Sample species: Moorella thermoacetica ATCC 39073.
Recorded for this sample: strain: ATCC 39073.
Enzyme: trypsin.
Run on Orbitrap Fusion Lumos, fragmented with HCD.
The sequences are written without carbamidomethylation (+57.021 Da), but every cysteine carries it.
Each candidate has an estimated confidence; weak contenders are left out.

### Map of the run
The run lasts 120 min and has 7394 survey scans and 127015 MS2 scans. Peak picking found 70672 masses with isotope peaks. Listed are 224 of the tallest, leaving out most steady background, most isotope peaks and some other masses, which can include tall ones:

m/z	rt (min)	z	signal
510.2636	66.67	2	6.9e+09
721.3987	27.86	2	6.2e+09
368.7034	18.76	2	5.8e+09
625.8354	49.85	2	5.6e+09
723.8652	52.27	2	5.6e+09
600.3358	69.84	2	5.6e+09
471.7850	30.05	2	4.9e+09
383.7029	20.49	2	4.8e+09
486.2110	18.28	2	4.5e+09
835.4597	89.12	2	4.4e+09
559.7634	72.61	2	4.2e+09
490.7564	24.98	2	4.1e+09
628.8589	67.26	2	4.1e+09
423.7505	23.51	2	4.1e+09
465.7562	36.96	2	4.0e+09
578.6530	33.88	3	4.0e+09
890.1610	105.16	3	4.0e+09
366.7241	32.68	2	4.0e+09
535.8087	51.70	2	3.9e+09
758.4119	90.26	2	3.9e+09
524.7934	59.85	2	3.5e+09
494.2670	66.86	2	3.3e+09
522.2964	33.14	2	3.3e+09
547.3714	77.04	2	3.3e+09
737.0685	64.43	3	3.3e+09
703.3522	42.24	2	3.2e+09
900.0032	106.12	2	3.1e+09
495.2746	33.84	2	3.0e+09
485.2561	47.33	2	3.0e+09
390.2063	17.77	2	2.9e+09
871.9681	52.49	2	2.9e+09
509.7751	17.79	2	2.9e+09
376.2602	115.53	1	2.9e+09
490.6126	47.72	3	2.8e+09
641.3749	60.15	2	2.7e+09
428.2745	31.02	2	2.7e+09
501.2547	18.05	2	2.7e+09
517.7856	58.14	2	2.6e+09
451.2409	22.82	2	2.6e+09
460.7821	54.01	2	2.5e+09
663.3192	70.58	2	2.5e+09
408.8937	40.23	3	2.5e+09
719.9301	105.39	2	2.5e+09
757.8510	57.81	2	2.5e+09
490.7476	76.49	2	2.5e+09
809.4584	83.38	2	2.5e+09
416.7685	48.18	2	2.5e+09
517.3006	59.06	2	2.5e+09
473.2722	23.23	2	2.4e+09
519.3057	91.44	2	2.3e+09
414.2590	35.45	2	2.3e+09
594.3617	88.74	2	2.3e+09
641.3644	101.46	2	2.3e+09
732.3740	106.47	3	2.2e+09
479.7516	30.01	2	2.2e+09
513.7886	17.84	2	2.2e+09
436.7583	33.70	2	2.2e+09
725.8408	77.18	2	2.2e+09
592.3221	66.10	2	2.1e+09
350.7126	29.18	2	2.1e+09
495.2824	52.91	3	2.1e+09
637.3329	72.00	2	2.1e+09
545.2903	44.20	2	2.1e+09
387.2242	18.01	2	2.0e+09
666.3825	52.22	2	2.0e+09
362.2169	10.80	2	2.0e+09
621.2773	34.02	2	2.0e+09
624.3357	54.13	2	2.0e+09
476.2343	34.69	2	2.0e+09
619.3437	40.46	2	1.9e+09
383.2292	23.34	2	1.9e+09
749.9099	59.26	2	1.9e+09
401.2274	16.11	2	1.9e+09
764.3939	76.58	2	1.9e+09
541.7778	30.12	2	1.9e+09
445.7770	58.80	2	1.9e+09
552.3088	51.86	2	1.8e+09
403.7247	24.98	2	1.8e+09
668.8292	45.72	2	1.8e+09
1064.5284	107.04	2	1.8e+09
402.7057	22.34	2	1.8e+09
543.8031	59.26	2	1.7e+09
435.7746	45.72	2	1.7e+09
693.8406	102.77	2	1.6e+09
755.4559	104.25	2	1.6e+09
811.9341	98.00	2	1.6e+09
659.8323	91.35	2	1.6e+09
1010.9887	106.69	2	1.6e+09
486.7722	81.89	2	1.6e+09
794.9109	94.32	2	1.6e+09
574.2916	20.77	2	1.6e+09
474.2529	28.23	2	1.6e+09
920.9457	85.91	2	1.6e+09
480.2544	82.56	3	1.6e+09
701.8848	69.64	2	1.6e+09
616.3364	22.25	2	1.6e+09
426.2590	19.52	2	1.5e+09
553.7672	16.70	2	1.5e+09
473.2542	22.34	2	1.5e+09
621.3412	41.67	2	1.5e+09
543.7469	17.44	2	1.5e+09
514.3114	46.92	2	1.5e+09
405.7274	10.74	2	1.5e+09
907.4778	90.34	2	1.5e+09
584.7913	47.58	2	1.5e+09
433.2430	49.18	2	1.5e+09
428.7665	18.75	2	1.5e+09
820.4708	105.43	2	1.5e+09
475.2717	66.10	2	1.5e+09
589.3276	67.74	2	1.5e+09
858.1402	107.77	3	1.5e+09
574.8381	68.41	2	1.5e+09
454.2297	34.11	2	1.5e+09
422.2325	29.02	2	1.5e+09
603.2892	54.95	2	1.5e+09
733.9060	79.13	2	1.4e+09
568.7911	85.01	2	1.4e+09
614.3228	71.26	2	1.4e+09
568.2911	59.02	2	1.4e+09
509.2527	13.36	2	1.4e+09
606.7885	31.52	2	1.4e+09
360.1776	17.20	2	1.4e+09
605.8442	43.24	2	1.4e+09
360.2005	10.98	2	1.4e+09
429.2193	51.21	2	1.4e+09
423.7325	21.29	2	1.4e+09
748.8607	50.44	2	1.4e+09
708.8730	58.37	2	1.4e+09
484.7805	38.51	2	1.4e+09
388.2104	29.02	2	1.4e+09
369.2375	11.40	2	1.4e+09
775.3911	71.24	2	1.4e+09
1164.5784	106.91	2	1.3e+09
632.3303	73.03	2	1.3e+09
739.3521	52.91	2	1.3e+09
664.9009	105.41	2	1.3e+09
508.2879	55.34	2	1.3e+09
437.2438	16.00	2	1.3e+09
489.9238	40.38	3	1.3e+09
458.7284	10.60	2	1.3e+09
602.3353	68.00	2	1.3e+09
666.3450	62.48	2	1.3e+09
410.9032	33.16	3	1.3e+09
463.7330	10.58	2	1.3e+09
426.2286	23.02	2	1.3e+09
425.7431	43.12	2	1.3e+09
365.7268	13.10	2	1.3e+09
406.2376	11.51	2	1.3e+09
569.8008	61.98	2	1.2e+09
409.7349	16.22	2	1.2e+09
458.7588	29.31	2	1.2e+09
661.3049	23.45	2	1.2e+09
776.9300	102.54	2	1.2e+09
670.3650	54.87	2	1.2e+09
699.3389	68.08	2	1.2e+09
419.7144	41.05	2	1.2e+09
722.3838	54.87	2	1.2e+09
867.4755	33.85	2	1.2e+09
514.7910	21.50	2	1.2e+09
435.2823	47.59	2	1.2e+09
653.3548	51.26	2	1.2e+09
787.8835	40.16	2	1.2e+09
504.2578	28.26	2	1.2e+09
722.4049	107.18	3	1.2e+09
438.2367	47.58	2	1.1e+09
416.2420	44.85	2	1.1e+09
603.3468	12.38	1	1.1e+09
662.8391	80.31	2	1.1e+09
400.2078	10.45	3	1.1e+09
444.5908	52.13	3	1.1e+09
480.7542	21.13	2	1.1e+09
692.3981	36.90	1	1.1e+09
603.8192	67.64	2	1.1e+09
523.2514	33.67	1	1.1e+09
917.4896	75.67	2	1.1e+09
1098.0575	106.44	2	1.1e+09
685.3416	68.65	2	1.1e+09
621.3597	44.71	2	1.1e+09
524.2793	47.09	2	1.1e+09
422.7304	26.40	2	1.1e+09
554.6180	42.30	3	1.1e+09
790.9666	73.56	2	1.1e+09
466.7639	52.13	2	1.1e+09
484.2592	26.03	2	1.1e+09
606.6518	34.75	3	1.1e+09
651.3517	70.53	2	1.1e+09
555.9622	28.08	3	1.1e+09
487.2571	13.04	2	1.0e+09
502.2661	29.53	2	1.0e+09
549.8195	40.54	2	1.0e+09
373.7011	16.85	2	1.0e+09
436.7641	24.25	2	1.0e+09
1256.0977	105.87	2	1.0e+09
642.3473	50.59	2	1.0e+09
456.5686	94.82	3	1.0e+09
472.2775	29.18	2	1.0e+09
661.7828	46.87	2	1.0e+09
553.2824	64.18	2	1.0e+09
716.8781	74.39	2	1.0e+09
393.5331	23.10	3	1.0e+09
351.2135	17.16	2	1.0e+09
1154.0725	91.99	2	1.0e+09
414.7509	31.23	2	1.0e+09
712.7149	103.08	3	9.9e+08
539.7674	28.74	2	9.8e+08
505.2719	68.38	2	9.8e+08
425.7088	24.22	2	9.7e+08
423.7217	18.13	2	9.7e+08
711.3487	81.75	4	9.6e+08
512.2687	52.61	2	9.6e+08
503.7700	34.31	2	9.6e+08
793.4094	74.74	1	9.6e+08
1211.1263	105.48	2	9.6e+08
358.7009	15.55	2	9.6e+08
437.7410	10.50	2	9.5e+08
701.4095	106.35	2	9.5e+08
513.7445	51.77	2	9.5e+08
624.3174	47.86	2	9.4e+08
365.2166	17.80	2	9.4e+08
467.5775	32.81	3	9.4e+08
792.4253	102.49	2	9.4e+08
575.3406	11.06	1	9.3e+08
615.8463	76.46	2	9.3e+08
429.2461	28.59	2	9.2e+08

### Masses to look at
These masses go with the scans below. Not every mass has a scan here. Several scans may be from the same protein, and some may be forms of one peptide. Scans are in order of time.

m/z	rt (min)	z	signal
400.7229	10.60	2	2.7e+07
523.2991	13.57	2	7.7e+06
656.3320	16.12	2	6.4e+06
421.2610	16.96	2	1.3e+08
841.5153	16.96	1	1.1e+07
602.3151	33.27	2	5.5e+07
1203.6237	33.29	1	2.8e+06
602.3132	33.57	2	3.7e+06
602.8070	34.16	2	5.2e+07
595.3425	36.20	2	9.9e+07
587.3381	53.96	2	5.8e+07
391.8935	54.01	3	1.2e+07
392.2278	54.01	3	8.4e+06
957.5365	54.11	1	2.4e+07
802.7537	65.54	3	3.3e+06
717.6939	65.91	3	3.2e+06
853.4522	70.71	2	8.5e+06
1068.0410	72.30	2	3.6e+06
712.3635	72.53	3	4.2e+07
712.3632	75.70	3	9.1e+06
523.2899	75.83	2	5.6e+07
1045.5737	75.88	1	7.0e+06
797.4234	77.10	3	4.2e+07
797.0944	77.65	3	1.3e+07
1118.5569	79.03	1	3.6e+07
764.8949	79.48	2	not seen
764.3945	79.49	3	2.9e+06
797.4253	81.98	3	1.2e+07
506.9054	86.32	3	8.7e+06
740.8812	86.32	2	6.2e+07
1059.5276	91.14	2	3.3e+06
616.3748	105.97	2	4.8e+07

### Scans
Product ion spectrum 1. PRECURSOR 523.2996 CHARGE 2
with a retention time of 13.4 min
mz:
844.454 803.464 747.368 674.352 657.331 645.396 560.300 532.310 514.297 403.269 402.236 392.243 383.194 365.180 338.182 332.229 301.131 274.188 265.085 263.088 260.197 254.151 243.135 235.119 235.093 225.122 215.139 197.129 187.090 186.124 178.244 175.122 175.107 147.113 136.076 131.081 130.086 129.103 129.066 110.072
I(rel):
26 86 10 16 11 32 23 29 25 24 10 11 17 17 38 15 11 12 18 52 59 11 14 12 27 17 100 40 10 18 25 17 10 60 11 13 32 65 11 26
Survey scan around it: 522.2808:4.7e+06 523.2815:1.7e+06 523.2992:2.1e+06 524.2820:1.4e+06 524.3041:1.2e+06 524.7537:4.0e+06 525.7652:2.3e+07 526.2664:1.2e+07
Best candidate: EIGTLEAGKK (0.99)
Protein: 5-methylthioadenosine/S-adenosylhomocysteine deaminase (mtaD, Q2RJW1)
Peak identities: 147.113 -> y1; 332.229 -> y3; 403.269 -> y4; 532.310 -> y5; 645.396 -> y6; 803.464 -> y8; 402.236 -> y8++; 243.135 -> b2; 129.103 -> y1-H2O; 130.086 -> y1-NH3; 225.122 -> b2-H2O; 383.194 -> b4-H2O; 215.139 -> a2; 129.066 -> int(AG); 186.124 -> int(GK)

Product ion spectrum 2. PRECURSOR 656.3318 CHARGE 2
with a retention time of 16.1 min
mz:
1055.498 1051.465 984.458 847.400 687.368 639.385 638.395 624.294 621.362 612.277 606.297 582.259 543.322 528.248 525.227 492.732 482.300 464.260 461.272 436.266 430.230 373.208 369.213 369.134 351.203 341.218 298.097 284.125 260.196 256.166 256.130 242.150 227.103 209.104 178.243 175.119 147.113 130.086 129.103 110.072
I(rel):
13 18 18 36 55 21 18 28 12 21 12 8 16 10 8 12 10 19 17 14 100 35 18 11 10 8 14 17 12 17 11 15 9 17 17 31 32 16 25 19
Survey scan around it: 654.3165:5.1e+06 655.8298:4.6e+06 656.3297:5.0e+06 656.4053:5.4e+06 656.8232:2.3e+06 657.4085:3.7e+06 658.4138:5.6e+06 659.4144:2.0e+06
Best candidate: VGVAHCPESNLK isolated at M+1 (0.99)
Protein: 5-methylthioadenosine/S-adenosylhomocysteine deaminase (mtaD, Q2RJW1)
Peak identities: 147.113 -> y1; 260.196 -> y2; 461.272 -> y4; 687.368 -> y6; 847.400 -> y7; 984.458 -> y8; 492.732 -> y8++; 1055.498 -> y9; 528.248 -> y9++; 606.297 -> y11++; 256.166 -> b3; 464.260 -> b5; 624.294 -> b6; 1051.465 -> b10; 130.086 -> y1-NH3; 129.103 -> a2; 436.266 -> a5; 209.104 -> int(AH); 227.103 -> int(PE); 298.097 -> int(HC); 369.134 -> int(AHC); 110.072 -> imm. H

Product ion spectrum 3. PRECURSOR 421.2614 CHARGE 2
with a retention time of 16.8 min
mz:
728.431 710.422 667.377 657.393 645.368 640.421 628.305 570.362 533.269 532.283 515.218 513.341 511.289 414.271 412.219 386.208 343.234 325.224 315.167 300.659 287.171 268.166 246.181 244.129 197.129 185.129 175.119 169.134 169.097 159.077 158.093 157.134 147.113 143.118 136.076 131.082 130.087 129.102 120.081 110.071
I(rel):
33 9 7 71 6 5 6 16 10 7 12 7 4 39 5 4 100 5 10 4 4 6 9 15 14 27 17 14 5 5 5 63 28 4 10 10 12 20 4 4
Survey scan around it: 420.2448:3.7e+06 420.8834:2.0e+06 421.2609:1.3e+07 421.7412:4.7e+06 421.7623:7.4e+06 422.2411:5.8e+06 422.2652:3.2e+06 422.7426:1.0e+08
Best candidate: LASGVAPVK (0.99)
Protein: 5-methylthioadenosine/S-adenosylhomocysteine deaminase (mtaD, Q2RJW1)
Peak identities: 147.113 -> y1; 246.181 -> y2; 343.234 -> y3; 414.271 -> y4; 513.341 -> y5; 570.362 -> y6; 657.393 -> y7; 728.431 -> y8; 185.129 -> b2; 129.102 -> y1-H2O; 130.087 -> y1-NH3; 325.224 -> y3-H2O; 710.422 -> y8-H2O; 157.134 -> a2; 131.082 -> int(AS-CO); 159.077 -> int(AS); 169.097 -> int(AP); 169.134 -> int(PV-CO); 197.129 -> int(PV); 244.129 -> int(SGV); 268.166 -> int(VAP); 315.167 -> int(ASGV)

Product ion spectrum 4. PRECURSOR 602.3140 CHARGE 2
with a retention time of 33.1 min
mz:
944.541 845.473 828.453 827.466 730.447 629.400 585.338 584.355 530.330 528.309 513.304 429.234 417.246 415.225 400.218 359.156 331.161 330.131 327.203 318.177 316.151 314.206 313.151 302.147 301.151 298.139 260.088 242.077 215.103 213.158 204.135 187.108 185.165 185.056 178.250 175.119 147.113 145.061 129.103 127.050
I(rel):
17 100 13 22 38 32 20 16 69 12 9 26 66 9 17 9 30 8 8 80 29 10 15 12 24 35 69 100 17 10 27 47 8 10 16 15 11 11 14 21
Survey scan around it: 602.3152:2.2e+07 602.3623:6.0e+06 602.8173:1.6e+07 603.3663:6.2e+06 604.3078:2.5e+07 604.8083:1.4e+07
Best candidate: GSDVDTVIVNGK (0.99)
Protein: 5-methylthioadenosine/S-adenosylhomocysteine deaminase (mtaD, Q2RJW1)
Peak identities: 147.113 -> y1; 204.135 -> y2; 318.177 -> y3; 417.246 -> y4; 530.330 -> y5; 629.400 -> y6; 730.447 -> y7; 845.473 -> y8; 944.541 -> y9; 145.061 -> b2; 260.088 -> b3; 359.156 -> b4; 129.103 -> y1-H2O; 187.108 -> y2-NH3; 301.151 -> y3-NH3; 400.218 -> y4-NH3; 513.304 -> y5-NH3; 827.466 -> y8-H2O; 828.453 -> y8-NH3; 127.050 -> b2-H2O; 242.077 -> b3-H2O; 331.161 -> a4; 185.165 -> int(VI-CO); 213.158 -> int(VI); 215.103 -> int(DV); 298.139 -> int(VDT-H2O); 314.206 -> int(TVI); 316.151 -> int(VDT); 327.203 -> int(IVN); 330.131 -> int(DVD); 429.234 -> int(DTVI)

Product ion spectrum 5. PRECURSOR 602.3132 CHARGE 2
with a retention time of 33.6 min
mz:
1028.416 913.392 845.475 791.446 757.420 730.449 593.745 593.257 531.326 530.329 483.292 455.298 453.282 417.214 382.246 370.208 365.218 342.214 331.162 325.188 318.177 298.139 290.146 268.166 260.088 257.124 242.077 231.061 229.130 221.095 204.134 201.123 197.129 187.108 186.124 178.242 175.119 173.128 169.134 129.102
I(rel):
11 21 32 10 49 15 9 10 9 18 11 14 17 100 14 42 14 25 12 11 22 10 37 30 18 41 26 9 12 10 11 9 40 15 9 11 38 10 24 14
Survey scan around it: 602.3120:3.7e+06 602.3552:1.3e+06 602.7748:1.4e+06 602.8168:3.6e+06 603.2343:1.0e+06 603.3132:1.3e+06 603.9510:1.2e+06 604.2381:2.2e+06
Same precursor as scan 4 and at about the same time. Shared peaks include scan 4's b3, y2, y3, y5, y7 and y8.
Best candidate: GSDVDTVIVNGK (0.99)
Protein: 5-methylthioadenosine/S-adenosylhomocysteine deaminase (mtaD, Q2RJW1)
Peak identities: 204.134 -> y2; 318.177 -> y3; 530.329 -> y5; 730.449 -> y7; 845.475 -> y8; 260.088 -> b3; 129.102 -> y1-H2O; 186.124 -> y2-H2O; 187.108 -> y2-NH3; 242.077 -> b3-H2O

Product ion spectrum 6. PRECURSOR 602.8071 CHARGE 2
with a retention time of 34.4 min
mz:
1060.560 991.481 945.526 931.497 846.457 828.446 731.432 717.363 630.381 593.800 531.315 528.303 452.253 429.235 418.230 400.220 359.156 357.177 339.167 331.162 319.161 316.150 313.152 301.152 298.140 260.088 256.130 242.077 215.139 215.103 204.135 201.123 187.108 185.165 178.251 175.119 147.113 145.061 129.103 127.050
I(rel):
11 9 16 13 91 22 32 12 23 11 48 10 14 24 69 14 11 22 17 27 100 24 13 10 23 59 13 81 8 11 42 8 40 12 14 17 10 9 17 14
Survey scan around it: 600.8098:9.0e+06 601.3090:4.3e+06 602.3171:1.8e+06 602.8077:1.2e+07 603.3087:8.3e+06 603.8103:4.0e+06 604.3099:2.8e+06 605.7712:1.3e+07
Against scan 4, the neutral mass is about 0.99 Da heavier. Recurring here: scan 4's b2, b3, b4, y1 and y2. Moved by the same mass: that scan's y3 to 319.161, y4 to 418.230, y5 to 531.315, y6 to 630.381, y7 to 731.432.
Best candidate: GSDVDTVIVN(deam)GK (0.99)
Protein: 5-methylthioadenosine/S-adenosylhomocysteine deaminase (mtaD, Q2RJW1)
Peak identities: 147.113 -> y1; 204.135 -> y2; 319.161 -> y3; 418.230 -> y4; 531.315 -> y5; 630.381 -> y6; 731.432 -> y7; 846.457 -> y8; 945.526 -> y9; 1060.560 -> y10; 145.061 -> b2; 260.088 -> b3; 359.156 -> b4; 129.103 -> y1-H2O; 187.108 -> y2-NH3; 301.152 -> y3-H2O; 400.220 -> y4-H2O; 828.446 -> y8-H2O; 127.050 -> b2-H2O; 242.077 -> b3-H2O; 331.162 -> a4; 593.800 -> prec-H2O++; 201.123 -> int(TV); 215.103 -> int(DV); 298.140 -> int(VDT-H2O); 316.150 -> int(VDT); 429.235 -> int(DTVI)

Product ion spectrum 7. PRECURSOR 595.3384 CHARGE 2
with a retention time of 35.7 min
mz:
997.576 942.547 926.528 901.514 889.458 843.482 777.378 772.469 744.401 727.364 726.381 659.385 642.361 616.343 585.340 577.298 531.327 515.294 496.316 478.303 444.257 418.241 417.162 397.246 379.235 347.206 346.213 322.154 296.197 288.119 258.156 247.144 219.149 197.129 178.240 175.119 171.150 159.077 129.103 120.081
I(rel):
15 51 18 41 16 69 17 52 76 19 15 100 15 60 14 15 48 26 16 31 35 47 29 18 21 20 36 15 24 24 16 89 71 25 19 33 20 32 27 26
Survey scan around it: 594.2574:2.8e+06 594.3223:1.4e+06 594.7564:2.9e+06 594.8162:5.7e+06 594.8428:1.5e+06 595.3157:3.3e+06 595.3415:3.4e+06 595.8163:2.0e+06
Best candidate: FVVVQTAPATR isolated at M+1 (0.90)
Protein: NAD(P)-dependent iron-only hydrogenase catalytic subunit (Moth_1717, Q2RHS0)
Peak identities: 175.119 -> y1; 347.206 -> y3; 444.257 -> y4; 515.294 -> y5; 616.343 -> y6; 744.401 -> y7; 942.547 -> y9; 247.144 -> b2; 346.213 -> b3; 258.156 -> y2-H2O; 219.149 -> a2; 120.081 -> imm. F
Further peaks fit a co-eluting peptide: TGEEIQIAATR [z=2] - 159.077 -> b2; 288.119 -> b3; 417.162 -> b4; 418.241 -> y4; 531.327 -> y5; 659.385 -> y6; 772.469 -> y7; 901.514 -> y8

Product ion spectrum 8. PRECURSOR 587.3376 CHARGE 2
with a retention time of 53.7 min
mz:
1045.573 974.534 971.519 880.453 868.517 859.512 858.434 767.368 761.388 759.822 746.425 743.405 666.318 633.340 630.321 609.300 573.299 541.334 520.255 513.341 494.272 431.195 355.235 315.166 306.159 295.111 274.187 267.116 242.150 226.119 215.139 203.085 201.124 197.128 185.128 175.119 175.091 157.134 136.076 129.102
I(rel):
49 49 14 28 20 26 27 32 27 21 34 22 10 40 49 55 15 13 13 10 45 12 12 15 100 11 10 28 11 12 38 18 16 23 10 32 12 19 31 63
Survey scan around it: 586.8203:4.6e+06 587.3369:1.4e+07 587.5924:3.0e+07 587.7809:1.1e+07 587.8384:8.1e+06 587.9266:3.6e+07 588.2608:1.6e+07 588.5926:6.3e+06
Best candidate: KADLILVDMR (0.99)
Protein: 5-methylthioadenosine/S-adenosylhomocysteine deaminase (mtaD, Q2RJW1)
Peak identities: 175.119 -> y1; 306.159 -> y2; 520.255 -> y4; 633.340 -> y5; 746.425 -> y6; 859.512 -> y7; 974.534 -> y8; 1045.573 -> y9; 315.166 -> b3; 541.334 -> b5; 868.517 -> b8; 513.341 -> a5

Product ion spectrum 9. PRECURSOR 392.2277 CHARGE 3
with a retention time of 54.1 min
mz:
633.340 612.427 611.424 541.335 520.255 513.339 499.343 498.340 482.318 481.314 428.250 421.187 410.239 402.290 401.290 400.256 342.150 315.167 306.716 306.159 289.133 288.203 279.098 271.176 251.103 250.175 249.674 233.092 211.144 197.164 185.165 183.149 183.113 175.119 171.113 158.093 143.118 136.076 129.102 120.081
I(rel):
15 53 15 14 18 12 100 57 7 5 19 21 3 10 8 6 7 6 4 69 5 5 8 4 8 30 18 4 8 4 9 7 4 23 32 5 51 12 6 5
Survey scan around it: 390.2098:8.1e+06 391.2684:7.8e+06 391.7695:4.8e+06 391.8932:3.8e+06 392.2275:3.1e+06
Best candidate: KADLILVDMR isolated at M+1 (0.99)
Protein: 5-methylthioadenosine/S-adenosylhomocysteine deaminase (mtaD, Q2RJW1)
Peak identities: 175.119 -> y1; 306.159 -> y2; 421.187 -> y3; 520.255 -> y4; 633.340 -> y5; 315.167 -> b3; 428.250 -> b4; 541.335 -> b5; 158.093 -> y1-NH3; 289.133 -> y2-NH3; 183.113 -> b2-NH3; 410.239 -> b4-H2O; 400.256 -> a4; 513.339 -> a5

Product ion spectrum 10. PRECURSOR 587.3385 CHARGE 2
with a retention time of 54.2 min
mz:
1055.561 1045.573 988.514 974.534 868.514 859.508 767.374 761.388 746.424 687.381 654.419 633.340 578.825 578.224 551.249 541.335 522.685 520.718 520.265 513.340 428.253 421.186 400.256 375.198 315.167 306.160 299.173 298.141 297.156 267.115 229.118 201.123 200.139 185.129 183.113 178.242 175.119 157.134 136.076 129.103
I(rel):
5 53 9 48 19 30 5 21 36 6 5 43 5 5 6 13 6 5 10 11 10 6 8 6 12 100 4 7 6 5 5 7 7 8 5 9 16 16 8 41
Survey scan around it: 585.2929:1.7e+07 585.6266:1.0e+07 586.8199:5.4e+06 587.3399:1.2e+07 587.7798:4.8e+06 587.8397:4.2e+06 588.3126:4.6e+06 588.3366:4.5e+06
Same precursor as scan 8 and at about the same time. The peaks in common include that scan's b8, y1, y2, y5, y6, y7, y8 and y9.
Best candidate: KADLILVDMR (0.99)
Protein: 5-methylthioadenosine/S-adenosylhomocysteine deaminase (mtaD, Q2RJW1)
Peak identities: 175.119 -> y1; 306.160 -> y2; 421.186 -> y3; 633.340 -> y5; 746.424 -> y6; 859.508 -> y7; 974.534 -> y8; 1045.573 -> y9; 200.139 -> b2; 315.167 -> b3; 428.253 -> b4; 541.335 -> b5; 654.419 -> b6; 868.514 -> b8; 183.113 -> b2-NH3; 297.156 -> b3-H2O; 298.141 -> b3-NH3; 400.256 -> a4; 513.340 -> a5; 578.825 -> prec-NH3++; 201.123 -> int(DL-CO); 229.118 -> int(DL)

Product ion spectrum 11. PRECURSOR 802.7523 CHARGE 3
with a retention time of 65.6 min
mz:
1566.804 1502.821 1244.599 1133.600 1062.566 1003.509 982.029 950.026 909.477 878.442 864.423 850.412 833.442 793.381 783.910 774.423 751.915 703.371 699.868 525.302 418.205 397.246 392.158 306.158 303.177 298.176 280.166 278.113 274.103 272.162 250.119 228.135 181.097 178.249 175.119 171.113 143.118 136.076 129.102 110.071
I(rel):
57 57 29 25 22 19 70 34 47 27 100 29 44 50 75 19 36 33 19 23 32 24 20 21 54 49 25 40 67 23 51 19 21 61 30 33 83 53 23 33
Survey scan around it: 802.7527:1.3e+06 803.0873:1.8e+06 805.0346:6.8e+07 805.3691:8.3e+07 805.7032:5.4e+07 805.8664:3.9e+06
Best candidate: GITGDPTVVPAHQALVM(ox)ATLN(deam)GAR (0.99)
Protein: 5-methylthioadenosine/S-adenosylhomocysteine deaminase (mtaD, Q2RJW1)
Peak identities: 175.119 -> y1; 303.177 -> y3; 418.205 -> y4; 703.371 -> y7; 850.412 -> y8; 1062.566 -> y10; 1133.600 -> y11; 699.868 -> y13++; 1566.804 -> y15; 783.910 -> y15++; 833.442 -> y16++; 982.029 -> y19++; 171.113 -> b2; 272.162 -> b3; 950.026 -> y19-CH4SO++; 143.118 -> a2; 274.103 -> int(TGD); 280.166 -> int(PTV-H2O); 298.176 -> int(PTV); 306.158 -> int(PAH); 397.246 -> int(PTVV); 110.071 -> imm. H

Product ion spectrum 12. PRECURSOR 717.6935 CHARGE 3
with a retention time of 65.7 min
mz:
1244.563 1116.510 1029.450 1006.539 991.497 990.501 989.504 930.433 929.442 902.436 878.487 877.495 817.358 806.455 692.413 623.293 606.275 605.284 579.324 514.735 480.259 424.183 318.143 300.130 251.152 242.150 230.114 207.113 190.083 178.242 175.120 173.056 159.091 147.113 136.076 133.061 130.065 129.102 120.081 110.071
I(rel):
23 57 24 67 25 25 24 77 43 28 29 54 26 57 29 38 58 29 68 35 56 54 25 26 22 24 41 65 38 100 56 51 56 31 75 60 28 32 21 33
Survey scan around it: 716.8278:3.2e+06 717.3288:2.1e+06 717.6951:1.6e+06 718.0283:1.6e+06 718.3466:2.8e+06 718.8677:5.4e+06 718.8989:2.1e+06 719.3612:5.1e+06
Best candidate: QPHLM(ox)PPNDVEANLVYAAR (0.90)
Protein: 5-methylthioadenosine/S-adenosylhomocysteine deaminase (mtaD, Q2RJW1)
Peak identities: 175.120 -> y1; 480.259 -> y4; 579.324 -> y5; 692.413 -> y6; 806.455 -> y7; 877.495 -> y8; 1006.539 -> y9; 623.293 -> b5; 989.504 -> y9-NH3; 605.284 -> b5-H2O; 606.275 -> b5-NH3; 1029.450 -> b9-NH3; 514.735 -> b9-H2O++; 251.152 -> int(HL); 424.183 -> int(PPND); 110.071 -> imm. H; 136.076 -> imm. Y; 990.501 -> y9-NH3 isotope; 991.497 -> y9-NH3 2nd isotope

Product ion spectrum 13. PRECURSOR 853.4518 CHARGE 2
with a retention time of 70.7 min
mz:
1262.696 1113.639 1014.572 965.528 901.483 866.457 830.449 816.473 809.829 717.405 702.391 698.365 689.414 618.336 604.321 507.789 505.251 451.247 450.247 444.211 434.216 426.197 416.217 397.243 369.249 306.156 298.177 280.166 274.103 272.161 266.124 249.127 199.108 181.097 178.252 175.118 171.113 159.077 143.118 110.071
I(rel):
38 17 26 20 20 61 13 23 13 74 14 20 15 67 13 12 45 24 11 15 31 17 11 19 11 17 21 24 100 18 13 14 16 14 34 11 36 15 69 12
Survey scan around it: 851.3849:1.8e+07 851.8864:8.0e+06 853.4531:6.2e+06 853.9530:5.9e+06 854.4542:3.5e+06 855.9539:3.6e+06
Against scan 11, the neutral mass is about 700.35 Da lighter. Recurring here: that scan's b2 and b3. Shifted by that mass: that scan's y15 to 866.457 (y8 here).
Best candidate: GITGDPTVVPAHQALVM (0.90)
Protein: 5-methylthioadenosine/S-adenosylhomocysteine deaminase (mtaD, Q2RJW1)
Peak identities: 249.127 -> y2; 698.365 -> y6; 866.457 -> y8; 965.528 -> y9; 1262.696 -> y12; 171.113 -> b2; 272.161 -> b3; 444.211 -> b5; 426.197 -> b5-H2O; 143.118 -> a2; 416.217 -> a5; 274.103 -> int(TGD); 280.166 -> int(PTV-H2O); 298.177 -> int(PTV); 306.156 -> int(PAH); 397.243 -> int(PTVV); 434.216 -> int(PAHQ); 450.247 -> int(HQAL); 505.251 -> int(PAHQA); 618.336 -> int(PAHQAL); 110.071 -> imm. H

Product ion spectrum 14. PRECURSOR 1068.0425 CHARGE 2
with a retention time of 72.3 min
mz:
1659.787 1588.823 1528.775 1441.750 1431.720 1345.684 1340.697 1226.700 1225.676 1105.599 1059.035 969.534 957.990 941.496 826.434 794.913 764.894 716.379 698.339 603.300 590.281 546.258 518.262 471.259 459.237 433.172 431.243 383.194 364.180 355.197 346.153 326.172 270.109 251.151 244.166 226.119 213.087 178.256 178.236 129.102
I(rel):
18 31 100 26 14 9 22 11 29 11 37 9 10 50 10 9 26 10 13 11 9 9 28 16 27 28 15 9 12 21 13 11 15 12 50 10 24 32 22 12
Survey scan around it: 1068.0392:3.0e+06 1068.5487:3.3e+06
Best candidate: QPHLMPPNDVEANLVYAAR (0.90)
Protein: 5-methylthioadenosine/S-adenosylhomocysteine deaminase (mtaD, Q2RJW1)
Peak identities: 1105.599 -> y10; 1431.720 -> y13; 1528.775 -> y14; 764.894 -> y14++; 226.119 -> b2; 346.153 -> b3-NH3; 459.237 -> b4-NH3; 590.281 -> b5-NH3; 1059.035 -> prec-H2O++
Further peaks fit a co-eluting peptide: YGPDIFTDGVKPQLTEEPK [z=2] - 244.166 -> y2; 433.172 -> b4; 546.258 -> b5; 603.300 -> y5; 716.379 -> y6; 941.496 -> y8; 1225.676 -> y11; 1340.697 -> y12; 1441.750 -> y13; 1588.823 -> y14

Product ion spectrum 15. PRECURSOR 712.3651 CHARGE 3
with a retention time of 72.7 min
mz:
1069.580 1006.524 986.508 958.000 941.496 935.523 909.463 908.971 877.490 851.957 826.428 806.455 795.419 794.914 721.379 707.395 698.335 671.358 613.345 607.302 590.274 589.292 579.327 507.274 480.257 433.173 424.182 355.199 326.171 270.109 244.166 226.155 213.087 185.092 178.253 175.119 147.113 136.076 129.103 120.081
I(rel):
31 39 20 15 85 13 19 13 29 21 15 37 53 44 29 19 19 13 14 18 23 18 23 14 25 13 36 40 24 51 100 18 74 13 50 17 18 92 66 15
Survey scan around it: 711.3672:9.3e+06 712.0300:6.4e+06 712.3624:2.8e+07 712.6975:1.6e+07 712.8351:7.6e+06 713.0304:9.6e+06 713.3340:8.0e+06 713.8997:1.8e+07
Against scan 12, the neutral mass is about 15.99 Da lighter. The peaks in common include scan 12's y1, y4, y5, y7, y8 and y9. Moved by the same mass: that scan's b5 to 607.302.
Best candidate: QPHLMPPNDVEANLVYAAR (0.90); YGPDIFTDGVKPQLTEEPK isolated at M+1 (0.05)
The evidence is split between these peptides.
Protein: 5-methylthioadenosine/S-adenosylhomocysteine deaminase (mtaD, Q2RJW1)
Peak identities for the leading candidate: 175.119 -> y1; 480.257 -> y4; 579.327 -> y5; 806.455 -> y7; 877.490 -> y8; 1006.524 -> y9; 607.302 -> b5; 589.292 -> b5-H2O; 590.274 -> b5-NH3; 424.182 -> int(PPND); 136.076 -> imm. Y

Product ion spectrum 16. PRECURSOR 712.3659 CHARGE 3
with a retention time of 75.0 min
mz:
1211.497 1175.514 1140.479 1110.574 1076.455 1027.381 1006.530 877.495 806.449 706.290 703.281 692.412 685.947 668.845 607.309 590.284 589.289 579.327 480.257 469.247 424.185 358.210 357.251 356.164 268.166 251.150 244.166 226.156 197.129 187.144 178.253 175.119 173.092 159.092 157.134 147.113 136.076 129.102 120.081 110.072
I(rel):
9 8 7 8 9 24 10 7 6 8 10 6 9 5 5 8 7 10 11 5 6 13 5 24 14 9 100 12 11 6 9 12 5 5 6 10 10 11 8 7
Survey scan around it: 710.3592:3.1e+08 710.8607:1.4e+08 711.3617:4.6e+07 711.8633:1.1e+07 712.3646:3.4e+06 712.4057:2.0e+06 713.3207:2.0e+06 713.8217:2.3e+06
The same precursor as scan 15, but 2 min later. Recurring here: scan 15's b5, y1, y4, y5, y7, y8 and y9.
Best candidate: QPHLMPPNDVEANLVYAAR (0.90)
Protein: 5-methylthioadenosine/S-adenosylhomocysteine deaminase (mtaD, Q2RJW1)
Peak identities: 175.119 -> y1; 480.257 -> y4; 579.327 -> y5; 692.412 -> y6; 806.449 -> y7; 877.495 -> y8; 1006.530 -> y9; 607.309 -> b5; 589.289 -> b5-H2O; 590.284 -> b5-NH3; 424.185 -> int(PPND); 110.072 -> imm. H; 136.076 -> imm. Y

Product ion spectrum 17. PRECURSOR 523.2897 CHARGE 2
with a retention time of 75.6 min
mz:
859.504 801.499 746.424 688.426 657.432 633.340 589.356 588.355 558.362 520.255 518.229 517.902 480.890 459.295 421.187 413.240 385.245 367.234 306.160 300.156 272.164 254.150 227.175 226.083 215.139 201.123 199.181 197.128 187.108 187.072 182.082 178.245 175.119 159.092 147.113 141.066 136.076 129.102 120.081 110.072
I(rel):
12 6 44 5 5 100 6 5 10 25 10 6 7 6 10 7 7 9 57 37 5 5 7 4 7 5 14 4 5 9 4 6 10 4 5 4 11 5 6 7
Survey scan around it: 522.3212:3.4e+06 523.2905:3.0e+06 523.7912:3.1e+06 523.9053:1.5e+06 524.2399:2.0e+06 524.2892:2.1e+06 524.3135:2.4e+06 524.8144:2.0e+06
Against scan 8, this peptide measures about 128.10 Da lighter. The peaks in common include that scan's y1, y2, y4, y5, y6 and y7. Shifted by that mass: scan 8's b3 to 187.072 (b2 here), b5 to 413.240 (b4 here).
Best candidate: ADLILVDMR (0.99)
Protein: 5-methylthioadenosine/S-adenosylhomocysteine deaminase (mtaD, Q2RJW1)
Peak identities: 175.119 -> y1; 306.160 -> y2; 421.187 -> y3; 520.255 -> y4; 633.340 -> y5; 746.424 -> y6; 859.504 -> y7; 187.072 -> b2; 300.156 -> b3; 413.240 -> b4; 272.164 -> a3; 385.245 -> a4; 199.181 -> int(LI-CO); 227.175 -> int(LI)

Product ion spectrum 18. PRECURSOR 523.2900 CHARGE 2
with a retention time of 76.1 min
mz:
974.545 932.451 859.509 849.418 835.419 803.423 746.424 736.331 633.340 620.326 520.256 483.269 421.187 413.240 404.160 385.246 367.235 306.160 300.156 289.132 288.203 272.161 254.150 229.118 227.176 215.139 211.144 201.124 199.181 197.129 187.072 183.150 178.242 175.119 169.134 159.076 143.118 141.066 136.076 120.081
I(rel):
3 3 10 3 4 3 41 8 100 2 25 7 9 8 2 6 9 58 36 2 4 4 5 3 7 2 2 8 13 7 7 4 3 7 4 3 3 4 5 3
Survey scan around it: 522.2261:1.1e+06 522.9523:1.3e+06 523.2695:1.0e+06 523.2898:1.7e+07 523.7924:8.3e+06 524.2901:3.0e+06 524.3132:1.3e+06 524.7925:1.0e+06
Same precursor as scan 17. The peaks in common include scan 17's b4, y1, y2, y3, y4, y5, y6 and y7.
Best candidate: ADLILVDMR (0.99)
Protein: 5-methylthioadenosine/S-adenosylhomocysteine deaminase (mtaD, Q2RJW1)
Peak identities: 175.119 -> y1; 306.160 -> y2; 421.187 -> y3; 520.256 -> y4; 633.340 -> y5; 746.424 -> y6; 859.509 -> y7; 187.072 -> b2; 300.156 -> b3; 413.240 -> b4; 289.132 -> y2-NH3; 404.160 -> y3-NH3; 159.076 -> a2; 272.161 -> a3; 385.246 -> a4; 199.181 -> int(LI-CO); 201.124 -> int(DL-CO); 227.176 -> int(LI); 229.118 -> int(DL)

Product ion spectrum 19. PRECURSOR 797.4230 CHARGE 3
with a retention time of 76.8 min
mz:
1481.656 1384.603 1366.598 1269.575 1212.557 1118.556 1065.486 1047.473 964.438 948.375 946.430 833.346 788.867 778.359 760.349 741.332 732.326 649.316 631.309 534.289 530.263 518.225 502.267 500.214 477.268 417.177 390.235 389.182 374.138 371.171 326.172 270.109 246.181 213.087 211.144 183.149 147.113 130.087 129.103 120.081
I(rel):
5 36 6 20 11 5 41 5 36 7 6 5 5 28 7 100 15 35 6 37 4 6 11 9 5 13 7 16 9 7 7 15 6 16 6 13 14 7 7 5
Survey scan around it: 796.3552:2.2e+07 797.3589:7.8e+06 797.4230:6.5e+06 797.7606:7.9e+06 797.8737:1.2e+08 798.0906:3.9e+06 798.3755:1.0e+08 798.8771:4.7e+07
Best candidate: SMVAAQQSAREGKYGQPIIEVK (0.35)
Peak identities: 147.113 -> y1; 246.181 -> y2; 389.182 -> b4; 129.103 -> y1-H2O; 130.087 -> y1-NH3; 371.171 -> b4-H2O

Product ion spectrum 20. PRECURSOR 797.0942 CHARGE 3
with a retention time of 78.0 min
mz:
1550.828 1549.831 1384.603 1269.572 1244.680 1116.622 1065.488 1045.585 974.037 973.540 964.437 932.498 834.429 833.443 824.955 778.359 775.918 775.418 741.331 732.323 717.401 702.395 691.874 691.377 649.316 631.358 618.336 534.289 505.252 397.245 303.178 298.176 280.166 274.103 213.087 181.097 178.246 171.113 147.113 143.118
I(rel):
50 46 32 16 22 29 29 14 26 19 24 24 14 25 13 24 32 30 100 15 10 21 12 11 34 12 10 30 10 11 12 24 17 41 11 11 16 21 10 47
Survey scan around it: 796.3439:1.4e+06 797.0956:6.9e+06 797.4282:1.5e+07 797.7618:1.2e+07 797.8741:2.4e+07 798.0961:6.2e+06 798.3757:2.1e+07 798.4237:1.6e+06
Relative to scan 13, this peptide measures about 683.37 Da heavier. The peaks in common include that scan's b2. Shifted by that mass: scan 13's y2 to 932.498 (y9 here), y8 to 1549.831 (y15 here).
Best candidate: GITGDPTVVPAHQALVMATLNGAR (0.99)
Protein: 5-methylthioadenosine/S-adenosylhomocysteine deaminase (mtaD, Q2RJW1)
Peak identities: 303.178 -> y3; 631.358 -> y6; 702.395 -> y7; 932.498 -> y9; 1045.585 -> y10; 1116.622 -> y11; 1244.680 -> y12; 691.377 -> y13++; 1549.831 -> y15; 775.418 -> y15++; 824.955 -> y16++; 973.540 -> y19++; 171.113 -> b2; 143.118 -> a2; 274.103 -> int(TGD); 280.166 -> int(PTV-H2O); 298.176 -> int(PTV); 397.245 -> int(PTVV); 505.252 -> int(PAHQA); 618.336 -> int(PAHQAL); 691.874 -> y13++ isotope; 775.918 -> y15++ isotope; 974.037 -> y19++ isotope; 1550.828 -> y15 isotope

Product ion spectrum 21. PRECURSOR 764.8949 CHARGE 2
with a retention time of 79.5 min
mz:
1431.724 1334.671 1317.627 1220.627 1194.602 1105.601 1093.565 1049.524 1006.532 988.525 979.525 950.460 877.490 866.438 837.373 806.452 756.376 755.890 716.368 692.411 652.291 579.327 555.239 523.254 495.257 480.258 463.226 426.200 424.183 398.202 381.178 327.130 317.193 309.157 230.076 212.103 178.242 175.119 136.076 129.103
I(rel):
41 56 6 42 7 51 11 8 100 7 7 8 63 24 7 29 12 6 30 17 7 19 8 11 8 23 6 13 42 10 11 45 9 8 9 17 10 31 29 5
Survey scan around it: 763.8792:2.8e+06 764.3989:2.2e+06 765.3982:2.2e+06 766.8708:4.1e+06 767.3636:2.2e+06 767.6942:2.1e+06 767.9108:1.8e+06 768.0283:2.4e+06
Relative to scan 15, this peptide measures about 606.30 Da lighter. Recurring here: scan 15's y1, y4, y5, y7, y8 and y9.
Best candidate: PPNDVEANLVYAAR (0.99)
Protein: 5-methylthioadenosine/S-adenosylhomocysteine deaminase (mtaD, Q2RJW1)
Peak identities: 175.119 -> y1; 317.193 -> y3; 480.258 -> y4; 579.327 -> y5; 692.411 -> y6; 806.452 -> y7; 877.490 -> y8; 1006.532 -> y9; 1105.601 -> y10; 1220.627 -> y11; 1334.671 -> y12; 1431.724 -> y13; 716.368 -> y13++; 309.157 -> b3; 424.183 -> b4; 523.254 -> b5; 652.291 -> b6; 837.373 -> b8; 950.460 -> b9; 1049.524 -> b10; 463.226 -> y4-NH3; 988.525 -> y9-H2O; 495.257 -> y9-NH3++; 755.890 -> prec-H2O++; 756.376 -> prec-NH3++; 212.103 -> int(PN); 230.076 -> int(ND); 327.130 -> int(PND); 426.200 -> int(PNDV); 555.239 -> int(PNDVE); 136.076 -> imm. Y

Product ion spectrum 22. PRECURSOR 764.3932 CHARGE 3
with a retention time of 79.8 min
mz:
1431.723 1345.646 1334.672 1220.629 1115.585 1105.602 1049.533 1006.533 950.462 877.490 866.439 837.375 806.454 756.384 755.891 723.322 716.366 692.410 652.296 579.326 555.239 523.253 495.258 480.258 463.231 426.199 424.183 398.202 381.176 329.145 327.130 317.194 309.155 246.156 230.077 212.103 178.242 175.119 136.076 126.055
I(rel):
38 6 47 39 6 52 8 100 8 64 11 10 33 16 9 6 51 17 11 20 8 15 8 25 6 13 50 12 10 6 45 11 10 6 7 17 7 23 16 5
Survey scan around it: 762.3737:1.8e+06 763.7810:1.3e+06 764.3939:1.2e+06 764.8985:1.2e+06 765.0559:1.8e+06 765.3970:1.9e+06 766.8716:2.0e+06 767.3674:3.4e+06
Against scan 16, the neutral mass is about 156.08 Da heavier. The peaks in common include that scan's y1, y4, y5, y6, y7, y8 and y9.
Best candidate: RQPHLMPPNDVEANLVYAAR (0.98)
Protein: 5-methylthioadenosine/S-adenosylhomocysteine deaminase (mtaD, Q2RJW1)
Peak identities: 175.119 -> y1; 246.156 -> y2; 317.194 -> y3; 480.258 -> y4; 579.326 -> y5; 692.410 -> y6; 806.454 -> y7; 877.490 -> y8; 1006.533 -> y9; 1105.602 -> y10; 1220.629 -> y11; 1334.672 -> y12; 1431.723 -> y13; 716.366 -> y13++; 463.231 -> y4-NH3; 495.258 -> y9-NH3++; 755.891 -> y14-H2O++; 756.384 -> y14-NH3++; 212.103 -> int(PN); 230.077 -> int(ND); 309.155 -> int(PPN); 327.130 -> int(PND); 329.145 -> int(NDV); 424.183 -> int(PPND); 426.199 -> int(PNDV); 523.253 -> int(PPNDV); 555.239 -> int(PNDVE); 652.296 -> int(PPNDVE); 136.076 -> imm. Y

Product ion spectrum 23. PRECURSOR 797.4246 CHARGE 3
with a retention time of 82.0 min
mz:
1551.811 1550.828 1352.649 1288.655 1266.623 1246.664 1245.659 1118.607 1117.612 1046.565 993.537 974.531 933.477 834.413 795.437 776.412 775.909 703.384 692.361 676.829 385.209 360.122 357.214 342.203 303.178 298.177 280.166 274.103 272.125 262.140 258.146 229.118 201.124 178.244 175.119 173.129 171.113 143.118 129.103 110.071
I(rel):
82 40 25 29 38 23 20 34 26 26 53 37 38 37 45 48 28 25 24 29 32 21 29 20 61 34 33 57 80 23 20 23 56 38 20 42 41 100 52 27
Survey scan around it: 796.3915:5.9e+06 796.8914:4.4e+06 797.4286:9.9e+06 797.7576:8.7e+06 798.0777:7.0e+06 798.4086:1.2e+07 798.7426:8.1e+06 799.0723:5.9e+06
Relative to scan 20, the neutral mass is about 0.99 Da heavier. The peaks in common include scan 20's b2 and y3. Moved by the same mass: scan 20's y7 to 703.384, y9 to 933.477, y10 to 1046.565, y11 to 1117.612, y12 to 1245.659.
Best candidate: GITGDPTVVPAHQALVMATLN(deam)GAR (0.85)
Protein: 5-methylthioadenosine/S-adenosylhomocysteine deaminase (mtaD, Q2RJW1)
Peak identities: 175.119 -> y1; 303.178 -> y3; 703.384 -> y7; 834.413 -> y8; 933.477 -> y9; 1046.565 -> y10; 1117.612 -> y11; 1245.659 -> y12; 1550.828 -> y15; 775.909 -> y15++; 171.113 -> b2; 143.118 -> a2; 274.103 -> int(TGD); 280.166 -> int(PTV-H2O); 298.177 -> int(PTV); 110.071 -> imm. H; 776.412 -> y15++ isotope; 1118.607 -> y11 isotope; 1246.664 -> y12 isotope

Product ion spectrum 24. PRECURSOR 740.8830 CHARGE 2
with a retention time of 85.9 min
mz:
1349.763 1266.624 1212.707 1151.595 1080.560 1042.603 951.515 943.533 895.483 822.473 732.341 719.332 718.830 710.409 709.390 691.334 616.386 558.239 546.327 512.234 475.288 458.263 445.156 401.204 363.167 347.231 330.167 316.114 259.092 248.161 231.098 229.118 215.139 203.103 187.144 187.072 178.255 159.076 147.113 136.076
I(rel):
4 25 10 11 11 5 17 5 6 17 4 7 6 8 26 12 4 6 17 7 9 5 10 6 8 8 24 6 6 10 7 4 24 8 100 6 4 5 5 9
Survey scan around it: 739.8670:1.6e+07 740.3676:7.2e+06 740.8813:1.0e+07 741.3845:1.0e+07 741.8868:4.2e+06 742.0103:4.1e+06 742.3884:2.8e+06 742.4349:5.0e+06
Best candidate: TLDAEEIYAQVTK (0.99)
Protein: 5-methylthioadenosine/S-adenosylhomocysteine deaminase (mtaD, Q2RJW1)
Peak identities: 147.113 -> y1; 248.161 -> y2; 347.231 -> y3; 475.288 -> y4; 546.327 -> y5; 709.390 -> y6; 822.473 -> y7; 951.515 -> y8; 1080.560 -> y9; 1151.595 -> y10; 1266.624 -> y11; 215.139 -> b2; 330.167 -> b3; 401.204 -> b4; 458.263 -> y4-NH3; 512.234 -> b5-H2O; 187.144 -> a2; 159.076 -> int(DA-CO); 187.072 -> int(DA); 229.118 -> int(LD); 259.092 -> int(EE); 316.114 -> int(DAE); 363.167 -> int(YAQ); 445.156 -> int(DAEE); 136.076 -> imm. Y
Further peaks fit a co-eluting peptide: TETTPDDIHGIVQAQGVLTAR [z=3] - 231.098 -> b2; 943.533 -> y9; 1042.603 -> y10; 1212.707 -> y12; 1349.763 -> y13

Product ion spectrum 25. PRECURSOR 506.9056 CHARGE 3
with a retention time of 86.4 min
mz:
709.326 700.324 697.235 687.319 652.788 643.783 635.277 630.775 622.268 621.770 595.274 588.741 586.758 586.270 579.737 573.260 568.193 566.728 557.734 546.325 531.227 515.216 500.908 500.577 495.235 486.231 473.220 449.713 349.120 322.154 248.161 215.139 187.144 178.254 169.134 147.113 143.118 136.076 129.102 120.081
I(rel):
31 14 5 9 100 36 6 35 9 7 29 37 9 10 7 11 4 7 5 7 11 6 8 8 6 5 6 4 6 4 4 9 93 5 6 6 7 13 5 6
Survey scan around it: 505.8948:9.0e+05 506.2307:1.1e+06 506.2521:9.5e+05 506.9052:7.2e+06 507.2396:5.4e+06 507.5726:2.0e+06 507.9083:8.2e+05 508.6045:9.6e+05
Against scan 24, the neutral mass is about 37.94 Da heavier. Shared peaks include scan 24's b2, y1, y2 and y5.
Best candidate: TLDAEEIYAQVTK with a calcium ion in place of two protons (+37.947 Da); the site is not settled (0.90)
Protein: 5-methylthioadenosine/S-adenosylhomocysteine deaminase (mtaD, Q2RJW1)
Peak identities: 147.113 -> y1; 248.161 -> y2; 546.325 -> y5; 495.235 -> y8++; 595.274 -> y10++; 652.788 -> y11++; 709.326 -> y12++; 473.220 -> y12+++; 215.139 -> b2; 697.235 -> b6; 129.102 -> y1-H2O; 486.231 -> y8-H2O++; 586.270 -> y10-H2O++; 586.758 -> y10-NH3++; 643.783 -> y11-H2O++; 700.324 -> y12-H2O++; 187.144 -> a2; 136.076 -> imm. Y

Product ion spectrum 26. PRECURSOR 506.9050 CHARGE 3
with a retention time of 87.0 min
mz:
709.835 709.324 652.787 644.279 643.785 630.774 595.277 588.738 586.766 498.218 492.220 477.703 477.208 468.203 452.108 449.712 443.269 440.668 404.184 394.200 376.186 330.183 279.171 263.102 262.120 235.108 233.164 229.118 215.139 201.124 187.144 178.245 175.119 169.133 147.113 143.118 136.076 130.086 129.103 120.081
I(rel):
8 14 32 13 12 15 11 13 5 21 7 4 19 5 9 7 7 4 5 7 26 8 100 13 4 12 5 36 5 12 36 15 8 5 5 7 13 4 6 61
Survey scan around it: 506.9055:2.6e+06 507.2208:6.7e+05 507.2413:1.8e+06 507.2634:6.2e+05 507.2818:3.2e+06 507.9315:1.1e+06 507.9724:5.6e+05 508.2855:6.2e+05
Best candidate: TLDAEEIYAQVTK with a calcium ion in place of two protons (+37.947 Da) (unlocalised) (0.35)
Protein: 5-methylthioadenosine/S-adenosylhomocysteine deaminase (mtaD, Q2RJW1), if the peptide is right
Peak identities: 147.113 -> y1; 595.277 -> y10++; 652.787 -> y11++; 709.324 -> y12++; 215.139 -> b2; 129.103 -> y1-H2O; 130.086 -> y1-NH3; 586.766 -> y10-NH3++; 643.785 -> y11-H2O++; 644.279 -> y11-NH3++; 187.144 -> a2; 136.076 -> imm. Y

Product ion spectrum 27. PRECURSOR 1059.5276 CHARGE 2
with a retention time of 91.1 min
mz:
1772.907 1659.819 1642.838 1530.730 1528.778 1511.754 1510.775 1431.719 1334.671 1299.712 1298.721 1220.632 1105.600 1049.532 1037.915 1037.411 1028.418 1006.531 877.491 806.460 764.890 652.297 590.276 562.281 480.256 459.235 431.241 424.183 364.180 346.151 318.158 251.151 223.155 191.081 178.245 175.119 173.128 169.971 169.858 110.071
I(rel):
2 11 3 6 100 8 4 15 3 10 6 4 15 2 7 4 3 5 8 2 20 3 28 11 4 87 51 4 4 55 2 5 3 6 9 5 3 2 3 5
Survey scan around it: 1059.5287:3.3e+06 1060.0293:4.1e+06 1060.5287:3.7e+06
Compared with scan 14, the neutral mass is about 17.03 Da lighter. Shared peaks include that scan's y10, y13, y14 and y14++.
Best candidate: (pyro)-QPHLMPPNDVEANLVYAAR (0.99)
Protein: 5-methylthioadenosine/S-adenosylhomocysteine deaminase (mtaD, Q2RJW1)
Peak identities: 175.119 -> y1; 480.256 -> y4; 806.460 -> y7; 877.491 -> y8; 1006.531 -> y9; 1105.600 -> y10; 1220.632 -> y11; 1334.671 -> y12; 1431.719 -> y13; 1528.778 -> y14; 764.890 -> y14++; 1659.819 -> y15; 1772.907 -> y16; 346.151 -> b3; 459.235 -> b4; 590.276 -> b5; 1510.775 -> y14-H2O; 1511.754 -> y14-NH3; 191.081 -> b2-H2O; 318.158 -> a3; 431.241 -> a4; 562.281 -> a5; 223.155 -> int(HL-CO); 251.151 -> int(HL); 424.183 -> int(PPND); 652.297 -> int(PPNDVE); 110.071 -> imm. H

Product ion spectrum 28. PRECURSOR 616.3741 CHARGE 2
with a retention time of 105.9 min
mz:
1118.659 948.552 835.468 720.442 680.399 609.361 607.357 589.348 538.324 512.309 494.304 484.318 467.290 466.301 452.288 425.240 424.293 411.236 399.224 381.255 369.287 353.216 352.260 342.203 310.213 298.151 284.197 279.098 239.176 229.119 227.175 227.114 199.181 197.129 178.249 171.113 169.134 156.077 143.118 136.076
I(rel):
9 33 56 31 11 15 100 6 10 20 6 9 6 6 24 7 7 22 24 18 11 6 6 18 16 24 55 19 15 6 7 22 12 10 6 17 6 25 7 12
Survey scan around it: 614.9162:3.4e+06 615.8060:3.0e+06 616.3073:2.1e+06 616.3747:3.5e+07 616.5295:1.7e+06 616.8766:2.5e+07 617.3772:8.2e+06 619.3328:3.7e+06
Best candidate: LGLLDLPVLAAH (0.99)
Protein: 5-methylthioadenosine/S-adenosylhomocysteine deaminase (mtaD, Q2RJW1)
Peak identities: 156.077 -> y1; 227.114 -> y2; 298.151 -> y3; 411.236 -> y4; 607.357 -> y6; 720.442 -> y7; 835.468 -> y8; 948.552 -> y9; 1118.659 -> y11; 171.113 -> b2; 284.197 -> b3; 512.309 -> b5; 143.118 -> a2; 169.134 -> int(PV-CO); 197.129 -> int(PV); 199.181 -> int(LL-CO); 227.175 -> int(LL); 229.119 -> int(LD); 310.213 -> int(LPV); 342.203 -> int(LLD); 399.224 -> int(GLLD); 425.240 -> int(DLPV); 452.288 -> int(PVLAA)

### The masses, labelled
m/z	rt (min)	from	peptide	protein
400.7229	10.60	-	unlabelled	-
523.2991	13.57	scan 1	EIGTLEAGKK	mtaD
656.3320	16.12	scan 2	VGVAHCPESNLK isolated at M+1	mtaD
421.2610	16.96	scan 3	LASGVAPVK	mtaD
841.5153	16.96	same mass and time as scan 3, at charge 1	LASGVAPVK	mtaD
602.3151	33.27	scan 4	GSDVDTVIVNGK	mtaD
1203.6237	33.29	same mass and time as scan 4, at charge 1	GSDVDTVIVNGK	mtaD
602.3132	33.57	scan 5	GSDVDTVIVNGK	mtaD
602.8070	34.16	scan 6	GSDVDTVIVN(deam)GK	mtaD
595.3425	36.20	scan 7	FVVVQTAPATR isolated at M+1	NAD(P)-dependent iron-only hydrogenase catalytic subunit (Q2RHS0)
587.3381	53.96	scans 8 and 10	KADLILVDMR	mtaD
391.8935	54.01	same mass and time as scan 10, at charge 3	KADLILVDMR	mtaD
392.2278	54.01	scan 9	KADLILVDMR isolated at M+1	mtaD
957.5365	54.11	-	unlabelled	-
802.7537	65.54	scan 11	GITGDPTVVPAHQALVM(ox)ATLN(deam)GAR	mtaD
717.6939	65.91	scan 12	QPHLM(ox)PPNDVEANLVYAAR	mtaD
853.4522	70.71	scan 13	GITGDPTVVPAHQALVM	mtaD
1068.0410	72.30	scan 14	QPHLMPPNDVEANLVYAAR	mtaD
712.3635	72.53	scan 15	QPHLMPPNDVEANLVYAAR	mtaD
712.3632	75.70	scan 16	QPHLMPPNDVEANLVYAAR	mtaD
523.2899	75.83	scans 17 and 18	ADLILVDMR	mtaD
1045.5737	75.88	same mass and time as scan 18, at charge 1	ADLILVDMR	mtaD
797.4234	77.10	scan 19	SMVAAQQSAREGKYGQPIIEVK (only a guess)	-
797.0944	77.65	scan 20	GITGDPTVVPAHQALVMATLNGAR	mtaD
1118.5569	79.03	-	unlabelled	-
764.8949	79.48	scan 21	PPNDVEANLVYAAR	mtaD
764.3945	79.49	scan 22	RQPHLMPPNDVEANLVYAAR	mtaD
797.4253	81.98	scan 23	GITGDPTVVPAHQALVMATLN(deam)GAR	mtaD
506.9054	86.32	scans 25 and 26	TLDAEEIYAQVTK with a calcium ion in place of two protons (+37.947 Da) (unlocalised)	mtaD
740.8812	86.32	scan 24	TLDAEEIYAQVTK	mtaD
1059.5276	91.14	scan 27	(pyro)-QPHLMPPNDVEANLVYAAR	mtaD
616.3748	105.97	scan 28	LGLLDLPVLAAH	mtaD

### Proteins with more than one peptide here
- Scans 1, 2, 3, 4, 5, 6, 8, 9, 10, 11, 12, 13, 14, 15, 16, 17, 18, 20, 21, 22, 23, 24, 25, 27 and 28: 13 peptides of 5-methylthioadenosine/S-adenosylhomocysteine deaminase (mtaD, Q2RJW1). These scans cover residues 237-248, 265-285, 322-345, 352-401 and 411-423 of its 428 residues. Scan 26 may belong here too.